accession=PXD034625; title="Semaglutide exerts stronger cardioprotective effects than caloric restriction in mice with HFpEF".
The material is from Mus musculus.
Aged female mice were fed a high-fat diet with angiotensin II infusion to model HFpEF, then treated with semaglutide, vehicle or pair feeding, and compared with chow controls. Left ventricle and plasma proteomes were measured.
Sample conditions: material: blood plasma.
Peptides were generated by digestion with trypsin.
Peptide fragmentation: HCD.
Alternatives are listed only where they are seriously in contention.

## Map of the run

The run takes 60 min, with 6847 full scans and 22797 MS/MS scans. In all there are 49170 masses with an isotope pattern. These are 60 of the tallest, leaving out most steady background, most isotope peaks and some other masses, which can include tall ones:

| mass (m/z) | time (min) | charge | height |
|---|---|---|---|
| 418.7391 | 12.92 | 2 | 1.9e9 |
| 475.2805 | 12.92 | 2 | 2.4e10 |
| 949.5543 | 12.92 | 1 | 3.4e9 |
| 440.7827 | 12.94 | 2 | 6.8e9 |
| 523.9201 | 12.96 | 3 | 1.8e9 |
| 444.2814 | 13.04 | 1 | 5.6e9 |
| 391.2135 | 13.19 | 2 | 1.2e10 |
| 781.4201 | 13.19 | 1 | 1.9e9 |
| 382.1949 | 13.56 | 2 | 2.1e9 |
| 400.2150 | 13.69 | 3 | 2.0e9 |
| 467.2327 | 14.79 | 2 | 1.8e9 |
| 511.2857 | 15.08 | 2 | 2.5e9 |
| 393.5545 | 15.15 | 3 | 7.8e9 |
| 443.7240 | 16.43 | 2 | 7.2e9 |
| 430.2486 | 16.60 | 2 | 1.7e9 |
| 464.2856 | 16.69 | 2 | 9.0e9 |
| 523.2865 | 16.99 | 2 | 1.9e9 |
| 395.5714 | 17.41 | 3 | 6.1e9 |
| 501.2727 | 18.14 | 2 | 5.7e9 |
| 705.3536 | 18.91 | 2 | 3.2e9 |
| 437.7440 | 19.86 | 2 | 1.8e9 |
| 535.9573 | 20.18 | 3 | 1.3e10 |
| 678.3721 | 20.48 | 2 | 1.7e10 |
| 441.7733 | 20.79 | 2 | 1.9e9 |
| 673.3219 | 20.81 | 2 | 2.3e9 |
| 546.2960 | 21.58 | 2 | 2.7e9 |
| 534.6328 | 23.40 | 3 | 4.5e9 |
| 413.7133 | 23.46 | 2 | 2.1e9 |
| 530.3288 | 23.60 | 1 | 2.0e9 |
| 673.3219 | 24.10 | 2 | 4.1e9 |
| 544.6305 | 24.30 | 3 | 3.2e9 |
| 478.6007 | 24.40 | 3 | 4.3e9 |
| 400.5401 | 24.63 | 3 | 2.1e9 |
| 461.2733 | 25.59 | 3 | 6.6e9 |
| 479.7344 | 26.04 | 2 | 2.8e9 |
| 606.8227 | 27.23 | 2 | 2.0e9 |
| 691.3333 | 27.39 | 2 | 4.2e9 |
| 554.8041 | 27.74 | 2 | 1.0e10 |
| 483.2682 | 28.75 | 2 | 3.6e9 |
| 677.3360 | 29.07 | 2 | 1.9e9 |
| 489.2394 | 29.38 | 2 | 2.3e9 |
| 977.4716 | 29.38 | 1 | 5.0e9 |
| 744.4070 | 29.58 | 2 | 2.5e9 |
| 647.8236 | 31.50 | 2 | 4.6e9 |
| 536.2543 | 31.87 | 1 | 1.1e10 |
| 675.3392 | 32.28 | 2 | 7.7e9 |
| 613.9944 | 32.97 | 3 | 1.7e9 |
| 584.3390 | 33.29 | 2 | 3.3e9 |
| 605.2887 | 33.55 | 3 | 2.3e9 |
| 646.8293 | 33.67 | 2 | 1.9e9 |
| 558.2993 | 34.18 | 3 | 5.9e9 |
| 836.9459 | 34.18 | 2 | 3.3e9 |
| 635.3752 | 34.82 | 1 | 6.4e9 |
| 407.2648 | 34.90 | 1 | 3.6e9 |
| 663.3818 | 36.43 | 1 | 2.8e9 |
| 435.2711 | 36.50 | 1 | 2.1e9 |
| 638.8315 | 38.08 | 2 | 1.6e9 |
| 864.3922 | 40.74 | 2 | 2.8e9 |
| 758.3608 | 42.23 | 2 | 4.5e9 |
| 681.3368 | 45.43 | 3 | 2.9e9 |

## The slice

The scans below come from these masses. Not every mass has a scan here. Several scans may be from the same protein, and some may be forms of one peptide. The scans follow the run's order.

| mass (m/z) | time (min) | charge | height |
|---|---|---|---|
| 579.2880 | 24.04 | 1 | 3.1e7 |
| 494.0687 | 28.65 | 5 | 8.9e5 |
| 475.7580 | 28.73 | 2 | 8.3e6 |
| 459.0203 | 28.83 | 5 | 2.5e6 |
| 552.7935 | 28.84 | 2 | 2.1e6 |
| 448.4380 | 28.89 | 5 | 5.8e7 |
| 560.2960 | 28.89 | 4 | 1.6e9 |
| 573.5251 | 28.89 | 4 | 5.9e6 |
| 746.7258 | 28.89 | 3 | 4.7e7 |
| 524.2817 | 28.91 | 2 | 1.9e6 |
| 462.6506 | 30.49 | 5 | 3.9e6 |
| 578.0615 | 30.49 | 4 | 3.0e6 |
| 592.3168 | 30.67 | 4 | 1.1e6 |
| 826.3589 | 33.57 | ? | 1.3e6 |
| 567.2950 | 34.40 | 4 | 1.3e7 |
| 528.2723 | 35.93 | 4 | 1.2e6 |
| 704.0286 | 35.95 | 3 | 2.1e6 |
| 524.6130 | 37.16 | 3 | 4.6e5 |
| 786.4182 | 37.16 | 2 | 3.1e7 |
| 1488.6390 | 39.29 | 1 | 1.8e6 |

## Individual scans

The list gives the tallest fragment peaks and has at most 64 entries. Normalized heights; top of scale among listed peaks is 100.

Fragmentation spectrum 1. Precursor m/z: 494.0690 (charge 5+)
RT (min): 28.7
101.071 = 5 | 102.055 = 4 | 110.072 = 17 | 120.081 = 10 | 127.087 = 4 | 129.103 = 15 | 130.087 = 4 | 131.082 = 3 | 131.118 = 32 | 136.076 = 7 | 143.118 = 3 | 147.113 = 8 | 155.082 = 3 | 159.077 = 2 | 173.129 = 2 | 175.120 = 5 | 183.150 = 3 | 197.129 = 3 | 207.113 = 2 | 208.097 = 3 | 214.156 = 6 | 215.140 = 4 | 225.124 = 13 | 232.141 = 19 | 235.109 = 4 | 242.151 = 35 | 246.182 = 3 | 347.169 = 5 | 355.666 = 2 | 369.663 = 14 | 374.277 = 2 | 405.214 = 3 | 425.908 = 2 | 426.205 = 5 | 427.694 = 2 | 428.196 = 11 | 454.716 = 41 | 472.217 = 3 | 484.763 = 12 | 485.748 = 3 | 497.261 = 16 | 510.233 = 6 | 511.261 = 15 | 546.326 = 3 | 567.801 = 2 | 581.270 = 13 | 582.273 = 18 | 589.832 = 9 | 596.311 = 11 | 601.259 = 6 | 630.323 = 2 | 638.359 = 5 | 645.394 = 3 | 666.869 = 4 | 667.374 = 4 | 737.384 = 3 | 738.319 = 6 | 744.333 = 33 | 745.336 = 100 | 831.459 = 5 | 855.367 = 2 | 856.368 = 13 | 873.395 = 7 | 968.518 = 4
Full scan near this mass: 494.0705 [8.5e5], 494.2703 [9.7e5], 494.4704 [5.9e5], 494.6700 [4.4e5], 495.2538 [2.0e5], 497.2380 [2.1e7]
Assignments:
imm E	102.055
imm H	110.072
y1-H2O	129.103
y1-NH3	130.087
y1	147.113
y2	246.182
b6^2	369.663
y3	374.277
y12^3	425.908
b7^2	426.205
b8^2	454.716
b4	472.217
y9^2	484.763
b9^2	511.261
y5	546.326
b10^2	567.801
y11^2	589.832
b11^2	596.311
b5	601.259
y12^2	638.359
y6	645.394
y13^2	666.869
y13^2 13C	667.374
b6	738.319
y8	831.459
y9	968.518
Rank 1: RAEDEHLGILGPPIHAN[Deamidated]VGDKVK
Est. probability: 95%
Protein: Ceruloplasmin (Cp, Q61147)

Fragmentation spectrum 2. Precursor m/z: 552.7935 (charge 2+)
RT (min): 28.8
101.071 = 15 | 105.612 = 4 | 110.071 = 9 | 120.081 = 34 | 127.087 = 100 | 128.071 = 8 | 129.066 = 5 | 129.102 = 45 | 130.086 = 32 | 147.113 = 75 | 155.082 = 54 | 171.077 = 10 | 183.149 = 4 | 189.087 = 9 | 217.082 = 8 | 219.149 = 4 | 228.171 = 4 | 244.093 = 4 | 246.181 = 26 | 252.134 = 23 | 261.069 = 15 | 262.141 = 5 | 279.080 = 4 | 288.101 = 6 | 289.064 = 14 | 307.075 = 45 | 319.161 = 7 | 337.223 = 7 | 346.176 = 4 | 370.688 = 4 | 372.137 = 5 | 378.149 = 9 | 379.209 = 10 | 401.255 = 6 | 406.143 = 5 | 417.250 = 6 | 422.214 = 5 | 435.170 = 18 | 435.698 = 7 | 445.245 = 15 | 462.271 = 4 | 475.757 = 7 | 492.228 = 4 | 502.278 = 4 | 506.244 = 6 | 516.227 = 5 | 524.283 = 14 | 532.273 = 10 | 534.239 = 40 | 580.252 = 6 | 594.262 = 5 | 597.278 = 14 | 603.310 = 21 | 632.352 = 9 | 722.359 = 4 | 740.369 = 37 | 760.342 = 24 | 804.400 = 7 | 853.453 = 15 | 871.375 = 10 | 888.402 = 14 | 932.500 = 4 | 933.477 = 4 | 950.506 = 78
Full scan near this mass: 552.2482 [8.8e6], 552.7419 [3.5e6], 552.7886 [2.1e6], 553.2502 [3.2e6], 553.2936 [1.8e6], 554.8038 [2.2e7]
Assignments:
imm H	110.071
a2	127.087
y1-H2O	129.102
y1-NH3	130.086
y1	147.113
b2	155.082
b3	252.134
y2	262.141
y3	319.161
y7^2	370.688
HANV internal	422.214
y9^2	475.757
b5	502.278
y10^2	524.283
y5	532.273
y6	603.310
PIHANV internal	632.352
y7-H2O	722.359
y7	740.369
y8	853.453
y9-H2O	932.500
y9-NH3	933.477
y9	950.506
Rank 1: GPPIHANVGDK
Est. probability: 99%
Protein: Ceruloplasmin (Cp, Q61147)

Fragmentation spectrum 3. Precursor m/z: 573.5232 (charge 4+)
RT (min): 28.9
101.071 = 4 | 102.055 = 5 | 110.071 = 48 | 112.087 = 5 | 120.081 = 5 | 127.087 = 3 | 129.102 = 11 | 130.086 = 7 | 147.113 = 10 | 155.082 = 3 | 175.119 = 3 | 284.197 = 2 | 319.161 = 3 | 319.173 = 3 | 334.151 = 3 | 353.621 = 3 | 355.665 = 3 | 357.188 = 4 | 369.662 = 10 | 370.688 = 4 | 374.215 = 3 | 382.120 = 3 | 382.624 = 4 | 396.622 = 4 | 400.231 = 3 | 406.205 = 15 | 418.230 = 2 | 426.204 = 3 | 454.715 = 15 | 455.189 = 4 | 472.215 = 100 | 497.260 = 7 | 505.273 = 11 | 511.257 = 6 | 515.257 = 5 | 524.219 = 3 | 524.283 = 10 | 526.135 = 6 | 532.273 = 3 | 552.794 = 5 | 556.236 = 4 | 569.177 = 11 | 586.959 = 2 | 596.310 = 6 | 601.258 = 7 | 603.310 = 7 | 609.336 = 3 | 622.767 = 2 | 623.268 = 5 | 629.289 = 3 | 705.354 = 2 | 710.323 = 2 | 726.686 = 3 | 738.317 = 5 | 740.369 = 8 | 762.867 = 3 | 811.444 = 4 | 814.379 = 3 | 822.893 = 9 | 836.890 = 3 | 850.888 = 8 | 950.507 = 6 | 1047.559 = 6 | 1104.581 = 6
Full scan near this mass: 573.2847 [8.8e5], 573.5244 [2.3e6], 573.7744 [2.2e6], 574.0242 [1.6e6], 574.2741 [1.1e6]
Assignments: no assignments
Rank 1: no confident match

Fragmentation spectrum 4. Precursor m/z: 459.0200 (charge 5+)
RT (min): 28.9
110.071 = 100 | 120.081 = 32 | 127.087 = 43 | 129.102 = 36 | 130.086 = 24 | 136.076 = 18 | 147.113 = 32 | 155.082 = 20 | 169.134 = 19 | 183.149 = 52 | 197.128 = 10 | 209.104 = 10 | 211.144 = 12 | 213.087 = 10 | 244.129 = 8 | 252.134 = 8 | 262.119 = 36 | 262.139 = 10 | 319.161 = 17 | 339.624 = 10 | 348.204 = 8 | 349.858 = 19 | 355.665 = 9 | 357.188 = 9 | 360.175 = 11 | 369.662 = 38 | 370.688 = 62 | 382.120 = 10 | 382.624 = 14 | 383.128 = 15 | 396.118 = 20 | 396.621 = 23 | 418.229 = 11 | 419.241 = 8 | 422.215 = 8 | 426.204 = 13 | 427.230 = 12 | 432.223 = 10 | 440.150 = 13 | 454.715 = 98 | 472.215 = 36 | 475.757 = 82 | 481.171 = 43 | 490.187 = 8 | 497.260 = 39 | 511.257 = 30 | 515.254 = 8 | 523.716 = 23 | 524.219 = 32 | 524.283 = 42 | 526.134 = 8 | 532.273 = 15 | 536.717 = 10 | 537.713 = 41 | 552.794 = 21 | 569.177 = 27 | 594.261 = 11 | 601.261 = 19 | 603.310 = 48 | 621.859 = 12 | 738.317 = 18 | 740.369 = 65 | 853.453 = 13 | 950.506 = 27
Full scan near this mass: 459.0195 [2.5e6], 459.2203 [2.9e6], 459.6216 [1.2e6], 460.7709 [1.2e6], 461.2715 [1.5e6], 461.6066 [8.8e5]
Assignments: no assignments
Rank 1: no confident match

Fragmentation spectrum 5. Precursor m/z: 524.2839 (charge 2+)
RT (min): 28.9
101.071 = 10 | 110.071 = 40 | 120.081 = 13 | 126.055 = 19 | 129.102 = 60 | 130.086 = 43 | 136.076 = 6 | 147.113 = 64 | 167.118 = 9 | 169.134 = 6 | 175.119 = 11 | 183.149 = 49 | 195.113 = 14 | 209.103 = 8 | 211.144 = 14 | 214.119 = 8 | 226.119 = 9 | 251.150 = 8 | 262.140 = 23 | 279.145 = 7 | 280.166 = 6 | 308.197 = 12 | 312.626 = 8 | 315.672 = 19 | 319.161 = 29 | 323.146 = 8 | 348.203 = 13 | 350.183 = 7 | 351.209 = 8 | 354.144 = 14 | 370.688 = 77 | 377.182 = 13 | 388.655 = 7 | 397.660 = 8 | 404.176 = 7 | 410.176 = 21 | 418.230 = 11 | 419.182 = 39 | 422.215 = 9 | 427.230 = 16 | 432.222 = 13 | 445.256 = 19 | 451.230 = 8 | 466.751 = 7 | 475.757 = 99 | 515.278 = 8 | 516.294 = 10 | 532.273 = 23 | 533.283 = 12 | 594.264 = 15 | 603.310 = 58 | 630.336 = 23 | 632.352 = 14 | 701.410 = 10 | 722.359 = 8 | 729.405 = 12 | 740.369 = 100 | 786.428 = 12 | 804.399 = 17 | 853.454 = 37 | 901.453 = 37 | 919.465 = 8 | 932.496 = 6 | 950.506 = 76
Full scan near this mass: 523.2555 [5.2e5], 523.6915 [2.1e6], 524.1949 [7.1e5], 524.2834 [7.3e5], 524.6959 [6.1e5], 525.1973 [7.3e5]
Relative to scan 2, this peptide measures about 57.02 Da lighter. The peaks in common include that scan's y3, y5, y6, y7, y7^2, y8, y9 and y9^2. Shifted by that mass: that scan's b3 to 195.113 (b2 here), b5 to 445.256 (b4 here).
Assignments:
imm H	110.071
y1-H2O	129.102
y1-NH3	130.086
y1	147.113
a2	167.118
PI-CO internal	183.149
b2	195.113
HA internal	209.103
PI internal	211.144
NV internal	214.119
IH internal	251.150
y2	262.140
b3	308.197
b6^2	315.672
y3	319.161
HAN internal	323.146
PIH internal	348.203
y7^2	370.688
y4	418.230
HANV internal	422.215
y8^2	427.230
b4	445.256
b9^2	451.230
y9-H2O^2	466.751
y9^2	475.757
p-H2O^2	515.278
b5	516.294
y5	532.273
PIHAN internal	533.283
y6	603.310
b6	630.336
PIHANV internal	632.352
a7	701.410
y7-H2O	722.359
b7	729.405
y7	740.369
b8	786.428
y8	853.454
b9	901.453
y9-H2O	932.496
y9	950.506
Rank 1: PPIHANVGDK
Est. probability: 99%
Protein: Ceruloplasmin (Cp, Q61147)

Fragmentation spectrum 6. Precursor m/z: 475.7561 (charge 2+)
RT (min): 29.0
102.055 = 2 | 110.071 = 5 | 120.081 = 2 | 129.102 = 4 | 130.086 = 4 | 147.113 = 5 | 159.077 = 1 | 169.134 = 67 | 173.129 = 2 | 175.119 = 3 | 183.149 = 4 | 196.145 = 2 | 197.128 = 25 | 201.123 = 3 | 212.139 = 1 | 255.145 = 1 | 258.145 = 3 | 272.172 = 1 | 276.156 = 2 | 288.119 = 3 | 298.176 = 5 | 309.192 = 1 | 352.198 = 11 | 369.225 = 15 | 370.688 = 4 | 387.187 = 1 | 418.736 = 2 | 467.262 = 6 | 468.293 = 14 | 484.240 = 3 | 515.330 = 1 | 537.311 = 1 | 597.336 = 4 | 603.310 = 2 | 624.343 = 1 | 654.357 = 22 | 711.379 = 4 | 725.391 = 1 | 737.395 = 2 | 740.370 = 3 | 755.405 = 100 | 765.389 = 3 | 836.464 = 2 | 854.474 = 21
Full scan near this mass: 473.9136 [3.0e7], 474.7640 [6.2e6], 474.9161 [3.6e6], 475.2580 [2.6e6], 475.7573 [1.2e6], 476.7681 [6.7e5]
Compared with scan 5, this peptide measures about 97.06 Da lighter. Recurring here: that scan's y1, y6, y7 and y7^2.
Assignments:
imm H	110.071
y1-H2O	129.102
y1-NH3	130.086
y1	147.113
a2	183.149
b5-H2O^2	258.145
y7^2	370.688
y6	603.310
y7	740.370
Rank 1: PIHANVGDK
Est. probability: 65%
Protein: Ceruloplasmin (Cp, Q61147), if the peptide is right

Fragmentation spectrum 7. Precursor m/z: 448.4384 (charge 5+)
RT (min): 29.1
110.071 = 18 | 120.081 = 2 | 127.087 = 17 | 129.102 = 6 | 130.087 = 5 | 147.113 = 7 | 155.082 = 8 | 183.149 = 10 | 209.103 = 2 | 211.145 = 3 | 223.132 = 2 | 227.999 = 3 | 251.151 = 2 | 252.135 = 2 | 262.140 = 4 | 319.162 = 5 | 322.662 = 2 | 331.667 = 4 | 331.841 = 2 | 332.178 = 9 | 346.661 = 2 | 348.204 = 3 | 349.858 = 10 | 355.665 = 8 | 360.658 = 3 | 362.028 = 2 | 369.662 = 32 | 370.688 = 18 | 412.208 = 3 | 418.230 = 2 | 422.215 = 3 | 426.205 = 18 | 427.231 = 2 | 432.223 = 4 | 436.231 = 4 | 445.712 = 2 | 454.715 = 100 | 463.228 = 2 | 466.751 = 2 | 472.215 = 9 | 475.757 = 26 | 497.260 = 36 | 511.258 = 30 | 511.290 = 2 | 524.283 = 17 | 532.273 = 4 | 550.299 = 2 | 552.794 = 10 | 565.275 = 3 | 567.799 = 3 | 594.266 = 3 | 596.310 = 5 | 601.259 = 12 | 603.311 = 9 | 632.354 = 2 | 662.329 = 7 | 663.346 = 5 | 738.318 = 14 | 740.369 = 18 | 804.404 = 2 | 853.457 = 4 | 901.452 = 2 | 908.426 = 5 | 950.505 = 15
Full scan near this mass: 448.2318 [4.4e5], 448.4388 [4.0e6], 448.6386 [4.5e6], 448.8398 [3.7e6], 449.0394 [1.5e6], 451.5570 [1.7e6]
Relative to scan 2, the neutral mass is about 1133.58 Da heavier. Recurring here: that scan's y5, y6, y7, y7^2, y8, y9, y9^2 and y10^2.
Assignments:
imm H	110.071
GP-CO internal	127.087
y1-H2O	129.102
y1-NH3	130.087
y1	147.113
GP internal	155.082
PI-CO internal	183.149
HA internal	209.103
PI internal	211.145
HL internal	251.151
GPP internal	252.135
y2	262.140
y3	319.162
PIH internal	348.204
y10^3	349.858
b6-H2O^2	360.658
b6^2	369.662
y7^2	370.688
y4	418.230
HANV internal	422.215
b7^2	426.205
y8^2	427.231
IHAN internal	436.231
b8-H2O^2	445.712
b8^2	454.715
y9-H2O^2	466.751
b4	472.215
y9^2	475.757
b9^2	511.258
y10^2	524.283
y5	532.273
y11^2	552.794
b10^2	567.799
b11^2	596.310
b5	601.259
y6	603.311
PIHANV internal	632.354
b6	738.318
y7	740.369
y8	853.457
b8	908.426
y9	950.505
Rank 1: RAEDEHLGILGPPIHANVGDK
Est. probability: 99%
Protein: Ceruloplasmin (Cp, Q61147)

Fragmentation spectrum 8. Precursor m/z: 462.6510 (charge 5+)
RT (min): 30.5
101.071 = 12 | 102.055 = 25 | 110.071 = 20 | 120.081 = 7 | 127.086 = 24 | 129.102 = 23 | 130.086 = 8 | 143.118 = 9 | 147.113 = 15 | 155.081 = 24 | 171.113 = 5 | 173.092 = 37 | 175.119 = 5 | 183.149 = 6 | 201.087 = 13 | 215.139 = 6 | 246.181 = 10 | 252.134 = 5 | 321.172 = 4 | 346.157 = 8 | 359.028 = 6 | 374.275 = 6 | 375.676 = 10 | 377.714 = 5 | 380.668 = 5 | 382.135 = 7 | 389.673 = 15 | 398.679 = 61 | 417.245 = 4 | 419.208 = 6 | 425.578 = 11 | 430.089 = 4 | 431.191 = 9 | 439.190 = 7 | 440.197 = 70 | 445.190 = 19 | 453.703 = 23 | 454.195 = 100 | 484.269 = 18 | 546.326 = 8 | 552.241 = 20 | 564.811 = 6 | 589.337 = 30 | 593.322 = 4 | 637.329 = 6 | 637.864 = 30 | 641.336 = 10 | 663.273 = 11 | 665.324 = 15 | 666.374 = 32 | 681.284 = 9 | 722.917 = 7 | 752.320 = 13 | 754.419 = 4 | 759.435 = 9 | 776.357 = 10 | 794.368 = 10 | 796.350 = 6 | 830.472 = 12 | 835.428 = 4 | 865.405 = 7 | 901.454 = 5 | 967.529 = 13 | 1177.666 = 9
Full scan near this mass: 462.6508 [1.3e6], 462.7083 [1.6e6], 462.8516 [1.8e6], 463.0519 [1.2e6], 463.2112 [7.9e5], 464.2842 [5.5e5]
Against scan 1, this peptide measures about 157.09 Da lighter. Recurring here: that scan's y1, y2, y3 and y5.
Assignments:
imm E	102.055
imm H	110.071
y1-H2O	129.102
y1-NH3	130.086
y1	147.113
a2	173.092
b2	201.087
y2	246.181
GPP internal	252.134
y3	374.275
DEH internal	382.135
y12^3	425.578
y9^2	484.269
y5	546.326
y11^2	589.337
y12^2	637.864
y13^2	666.374
y14^2	722.917
b7	752.320
y7	759.435
y8	830.472
b8	865.405
y9	967.529
y11	1177.666
Rank 1: AEDEHLGILGPPIHANVGDKVK
Est. probability: 99%
Protein: Ceruloplasmin (Cp, Q61147)

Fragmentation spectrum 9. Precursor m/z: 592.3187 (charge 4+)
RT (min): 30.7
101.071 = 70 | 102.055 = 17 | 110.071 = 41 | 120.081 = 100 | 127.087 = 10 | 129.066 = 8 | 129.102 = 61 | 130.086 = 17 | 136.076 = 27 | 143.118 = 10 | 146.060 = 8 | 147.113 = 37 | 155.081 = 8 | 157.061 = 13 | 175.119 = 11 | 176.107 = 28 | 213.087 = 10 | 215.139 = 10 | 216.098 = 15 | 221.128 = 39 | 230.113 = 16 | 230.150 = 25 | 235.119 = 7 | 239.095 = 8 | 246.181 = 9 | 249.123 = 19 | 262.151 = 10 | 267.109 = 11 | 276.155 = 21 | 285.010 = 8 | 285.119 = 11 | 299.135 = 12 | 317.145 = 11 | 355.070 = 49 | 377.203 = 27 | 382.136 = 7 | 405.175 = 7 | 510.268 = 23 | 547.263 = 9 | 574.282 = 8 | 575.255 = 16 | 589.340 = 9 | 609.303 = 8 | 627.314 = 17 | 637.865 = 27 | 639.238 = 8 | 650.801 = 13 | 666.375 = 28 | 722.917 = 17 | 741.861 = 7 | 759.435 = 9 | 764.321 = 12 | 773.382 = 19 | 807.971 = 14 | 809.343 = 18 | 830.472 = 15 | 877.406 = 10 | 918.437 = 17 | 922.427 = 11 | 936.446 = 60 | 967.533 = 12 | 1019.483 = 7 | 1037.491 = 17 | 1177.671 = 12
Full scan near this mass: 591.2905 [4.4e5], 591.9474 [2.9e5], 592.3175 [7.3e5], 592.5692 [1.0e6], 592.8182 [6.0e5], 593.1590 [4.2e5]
Assignments:
a1	101.071
imm E	102.055
imm H	110.071
b1	129.066
y1-H2O	129.102
y1-NH3	130.086
y1	147.113
a2	230.113
y2	246.181
DEH internal	382.136
b7^2	405.175
y11^2	589.340
y12^2	637.865
b5	639.238
y13^2	666.375
y14^2	722.917
y7	759.435
y16^2	807.971
b7	809.343
y8	830.472
b8	922.427
y9	967.533
y11	1177.671
Rank 1: [Carbamidomethyl]-AEDEHLGILGPPIHANVGDKVK
Est. probability: 50%
Close rivals: AEDEH[Carbamidomethyl]LGILGPPIHANVGDKVK, probability 25%; AE[Carbamidomethyl]DEHLGILGPPIHANVGDKVK, probability 5%; AEDE[Carbamidomethyl]HLGILGPPIHANVGDKVK, probability 5%
The fragments leave the site open.
Protein: Ceruloplasmin (Cp, Q61147)

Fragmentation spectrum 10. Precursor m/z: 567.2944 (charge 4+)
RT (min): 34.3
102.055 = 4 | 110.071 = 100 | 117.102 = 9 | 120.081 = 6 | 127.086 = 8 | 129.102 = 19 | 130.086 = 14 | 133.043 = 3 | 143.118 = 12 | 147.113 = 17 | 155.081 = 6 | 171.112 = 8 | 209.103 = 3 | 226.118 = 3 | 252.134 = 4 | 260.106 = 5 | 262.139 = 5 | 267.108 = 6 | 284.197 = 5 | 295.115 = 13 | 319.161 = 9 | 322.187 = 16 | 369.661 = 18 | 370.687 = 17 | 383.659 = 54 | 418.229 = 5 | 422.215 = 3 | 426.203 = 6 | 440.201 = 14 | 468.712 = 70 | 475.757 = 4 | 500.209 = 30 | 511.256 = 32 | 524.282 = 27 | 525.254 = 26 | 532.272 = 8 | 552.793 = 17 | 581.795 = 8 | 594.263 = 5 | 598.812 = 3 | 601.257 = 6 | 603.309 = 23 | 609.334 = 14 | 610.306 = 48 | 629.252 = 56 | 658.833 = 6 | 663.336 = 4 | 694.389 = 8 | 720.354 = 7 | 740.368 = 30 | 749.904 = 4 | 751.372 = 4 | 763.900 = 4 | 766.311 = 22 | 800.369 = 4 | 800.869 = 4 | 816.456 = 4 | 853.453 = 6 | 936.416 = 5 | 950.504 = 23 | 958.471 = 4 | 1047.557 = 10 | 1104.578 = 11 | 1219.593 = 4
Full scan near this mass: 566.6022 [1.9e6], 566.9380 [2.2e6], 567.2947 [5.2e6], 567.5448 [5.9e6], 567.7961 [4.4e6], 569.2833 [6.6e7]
Compared with scan 7, this peptide measures about 27.99 Da heavier. Recurring here: scan 7's y6, y7, y7^2, y8, y9, y9^2, y10^2 and y11^2. Shifted by that mass, divided by the ion's charge: scan 7's b4 to 500.209, b5 to 629.252, b6 to 766.311, b6^2 to 383.659, b7^2 to 440.201.
Assignments:
imm E	102.055
imm H	110.071
GP-CO internal	127.086
y1-H2O	129.102
y1-NH3	130.086
LG-CO internal	143.118
y1	147.113
GP internal	155.081
LG internal	171.112
HA internal	209.103
GPP internal	252.134
y2	262.139
EH internal	267.108
LGI internal	284.197
y3	319.161
IHA internal	322.187
y7^2	370.687
b6^2	383.659
y4	418.229
HANV internal	422.215
b7^2	440.201
b8^2	468.712
y9^2	475.757
b4	500.209
y10^2	524.282
b9^2	525.254
y5	532.272
y11^2	552.793
b10^2	581.795
a5	601.257
y6	603.309
y12^2	609.334
b11^2	610.306
b5	629.252
b12^2	658.833
y14^2	694.389
y7	740.368
b14^2	763.900
b6	766.311
y8	853.453
b8	936.416
y9	950.504
y10	1047.557
y11	1104.578
Rank 1: [Formyl]-RAEDEHLGILGPPIHANVGDK
Est. probability: 80%
Protein: Ceruloplasmin (Cp, Q61147), if the peptide is right

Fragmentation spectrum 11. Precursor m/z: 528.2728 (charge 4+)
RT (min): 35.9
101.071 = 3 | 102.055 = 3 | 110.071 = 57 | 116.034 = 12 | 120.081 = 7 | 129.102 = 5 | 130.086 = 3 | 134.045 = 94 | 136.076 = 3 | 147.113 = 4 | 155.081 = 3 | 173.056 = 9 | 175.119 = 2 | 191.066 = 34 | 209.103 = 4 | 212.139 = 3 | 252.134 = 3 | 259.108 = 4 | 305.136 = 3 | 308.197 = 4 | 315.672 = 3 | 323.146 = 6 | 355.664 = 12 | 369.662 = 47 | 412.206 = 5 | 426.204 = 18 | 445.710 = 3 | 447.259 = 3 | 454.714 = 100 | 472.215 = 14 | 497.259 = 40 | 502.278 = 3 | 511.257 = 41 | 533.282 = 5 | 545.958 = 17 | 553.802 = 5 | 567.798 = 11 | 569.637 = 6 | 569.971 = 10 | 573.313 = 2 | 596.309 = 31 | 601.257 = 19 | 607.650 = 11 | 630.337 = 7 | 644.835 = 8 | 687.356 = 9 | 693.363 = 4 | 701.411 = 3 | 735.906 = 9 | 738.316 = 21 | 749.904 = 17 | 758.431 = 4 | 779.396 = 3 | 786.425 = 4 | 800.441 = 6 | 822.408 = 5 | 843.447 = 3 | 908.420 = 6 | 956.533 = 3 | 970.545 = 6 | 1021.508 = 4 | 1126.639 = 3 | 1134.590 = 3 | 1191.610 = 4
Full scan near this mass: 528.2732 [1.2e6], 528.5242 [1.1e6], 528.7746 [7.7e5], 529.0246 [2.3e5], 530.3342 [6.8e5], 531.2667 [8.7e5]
Relative to scan 7, this peptide measures about 128.09 Da lighter. Recurring here: scan 7's b6, b6^2, b7^2, b8, b8^2, b9^2, b10^2 and b11^2. Moved by the same mass: scan 7's y2 to 134.045 (y1 here), y3 to 191.066 (y2 here), y9 to 822.408 (y8 here).
Assignments:
imm E	102.055
imm H	110.071
y1-H2O	116.034
y1	134.045
GP internal	155.081
y2-H2O	173.056
y2	191.066
HA internal	209.103
GPP internal	252.134
PPI internal	308.197
HAN internal	323.146
b6^2	369.662
b7^2	426.204
b8-H2O^2	445.710
b8^2	454.714
b4	472.215
b9^2	511.257
PIHAN internal	533.282
b15^3	545.958
b10^2	567.798
b16^3	569.637
b16^3 13C	569.971
b11^2	596.309
b5	601.257
b17^3	607.650
y13^2	630.337
b12^2	644.835
b13^2	693.363
b6	738.316
b14^2	749.904
y8	822.408
b8	908.420
b9	1021.508
b10	1134.590
b11	1191.610
Rank 1: RAEDEHLGILGPPIHANVGD
Est. probability: 99%
Protein: Ceruloplasmin (Cp, Q61147)

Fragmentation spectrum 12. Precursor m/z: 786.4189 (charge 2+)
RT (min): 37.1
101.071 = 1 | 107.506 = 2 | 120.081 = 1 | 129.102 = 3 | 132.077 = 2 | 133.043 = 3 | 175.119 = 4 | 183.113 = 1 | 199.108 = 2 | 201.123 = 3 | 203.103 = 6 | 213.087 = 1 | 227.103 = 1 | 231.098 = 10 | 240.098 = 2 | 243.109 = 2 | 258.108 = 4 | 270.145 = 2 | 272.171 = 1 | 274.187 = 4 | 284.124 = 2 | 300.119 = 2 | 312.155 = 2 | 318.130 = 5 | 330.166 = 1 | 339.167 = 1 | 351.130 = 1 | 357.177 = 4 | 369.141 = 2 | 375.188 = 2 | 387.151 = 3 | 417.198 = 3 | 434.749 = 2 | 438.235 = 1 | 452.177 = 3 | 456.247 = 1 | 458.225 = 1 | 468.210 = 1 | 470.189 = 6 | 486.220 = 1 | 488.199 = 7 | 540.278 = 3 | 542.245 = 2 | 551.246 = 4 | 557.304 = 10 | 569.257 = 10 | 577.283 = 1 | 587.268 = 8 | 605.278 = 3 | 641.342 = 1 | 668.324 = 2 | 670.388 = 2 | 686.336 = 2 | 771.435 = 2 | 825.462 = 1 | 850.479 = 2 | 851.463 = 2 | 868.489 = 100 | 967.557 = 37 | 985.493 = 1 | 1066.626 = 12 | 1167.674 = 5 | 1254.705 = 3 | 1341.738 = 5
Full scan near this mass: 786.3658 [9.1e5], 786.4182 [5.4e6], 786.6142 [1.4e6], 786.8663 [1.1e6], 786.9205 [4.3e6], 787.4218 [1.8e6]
Assignments:
y1	175.119
TV-H2O internal	183.113
PT internal	199.108
TV internal	201.123
a2	203.103
b2-H2O	213.087
b2	231.098
y2	274.187
PGE internal	284.124
b3-H2O	300.119
b3	318.130
SSTV internal	375.188
b4-H2O	387.151
y8^2	434.749
b5-H2O	488.199
y5-NH3	540.278
y5	557.304
a6	577.283
b6-H2O	587.268
b6	605.278
y6	670.388
b7-H2O	686.336
y7	771.435
y8-H2O	850.479
y8-NH3	851.463
y8	868.489
y9	967.557
y10	1066.626
y11	1167.674
y12	1254.705
y13	1341.738
Rank 1: TESSTVVPTLPGEVR
Est. probability: 99%
Protein: Ceruloplasmin (Cp, Q61147)

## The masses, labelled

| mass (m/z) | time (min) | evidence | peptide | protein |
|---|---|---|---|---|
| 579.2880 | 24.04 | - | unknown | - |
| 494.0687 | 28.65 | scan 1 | RAEDEHLGILGPPIHAN[Deamidated]VGDKVK | Cp |
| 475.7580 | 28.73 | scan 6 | PIHANVGDK (uncertain) | Cp, if the peptide is right |
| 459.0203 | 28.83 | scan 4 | unknown | - |
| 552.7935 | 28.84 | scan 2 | GPPIHANVGDK | Cp |
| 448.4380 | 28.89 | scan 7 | RAEDEHLGILGPPIHANVGDK | Cp |
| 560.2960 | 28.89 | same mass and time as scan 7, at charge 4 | RAEDEHLGILGPPIHANVGDK | Cp |
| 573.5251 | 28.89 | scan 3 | unknown | - |
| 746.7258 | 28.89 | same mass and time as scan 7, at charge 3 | RAEDEHLGILGPPIHANVGDK | Cp |
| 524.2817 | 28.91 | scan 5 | PPIHANVGDK | Cp |
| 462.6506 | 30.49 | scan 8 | AEDEHLGILGPPIHANVGDKVK | Cp |
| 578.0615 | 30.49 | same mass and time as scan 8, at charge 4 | AEDEHLGILGPPIHANVGDKVK | Cp |
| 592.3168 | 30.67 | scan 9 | [Carbamidomethyl]-AEDEHLGILGPPIHANVGDKVK (site uncertain) | Cp |
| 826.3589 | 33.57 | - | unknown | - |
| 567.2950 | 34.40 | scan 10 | [Formyl]-RAEDEHLGILGPPIHANVGDK (uncertain) | Cp, if the peptide is right |
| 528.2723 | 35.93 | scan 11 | RAEDEHLGILGPPIHANVGD | Cp |
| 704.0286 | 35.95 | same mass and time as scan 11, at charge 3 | RAEDEHLGILGPPIHANVGD | Cp |
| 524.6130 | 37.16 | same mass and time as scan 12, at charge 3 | TESSTVVPTLPGEVR | Cp |
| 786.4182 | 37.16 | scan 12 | TESSTVVPTLPGEVR | Cp |
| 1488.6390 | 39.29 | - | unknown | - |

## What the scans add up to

- Scans 1, 2, 5, 7, 8, 9, 11 and 12: 7 peptides of Ceruloplasmin (Cp, Q61147). These scans cover residues 794-816 and 836-850 of its 1061 residues. Scans 6 and 10 may belong here too.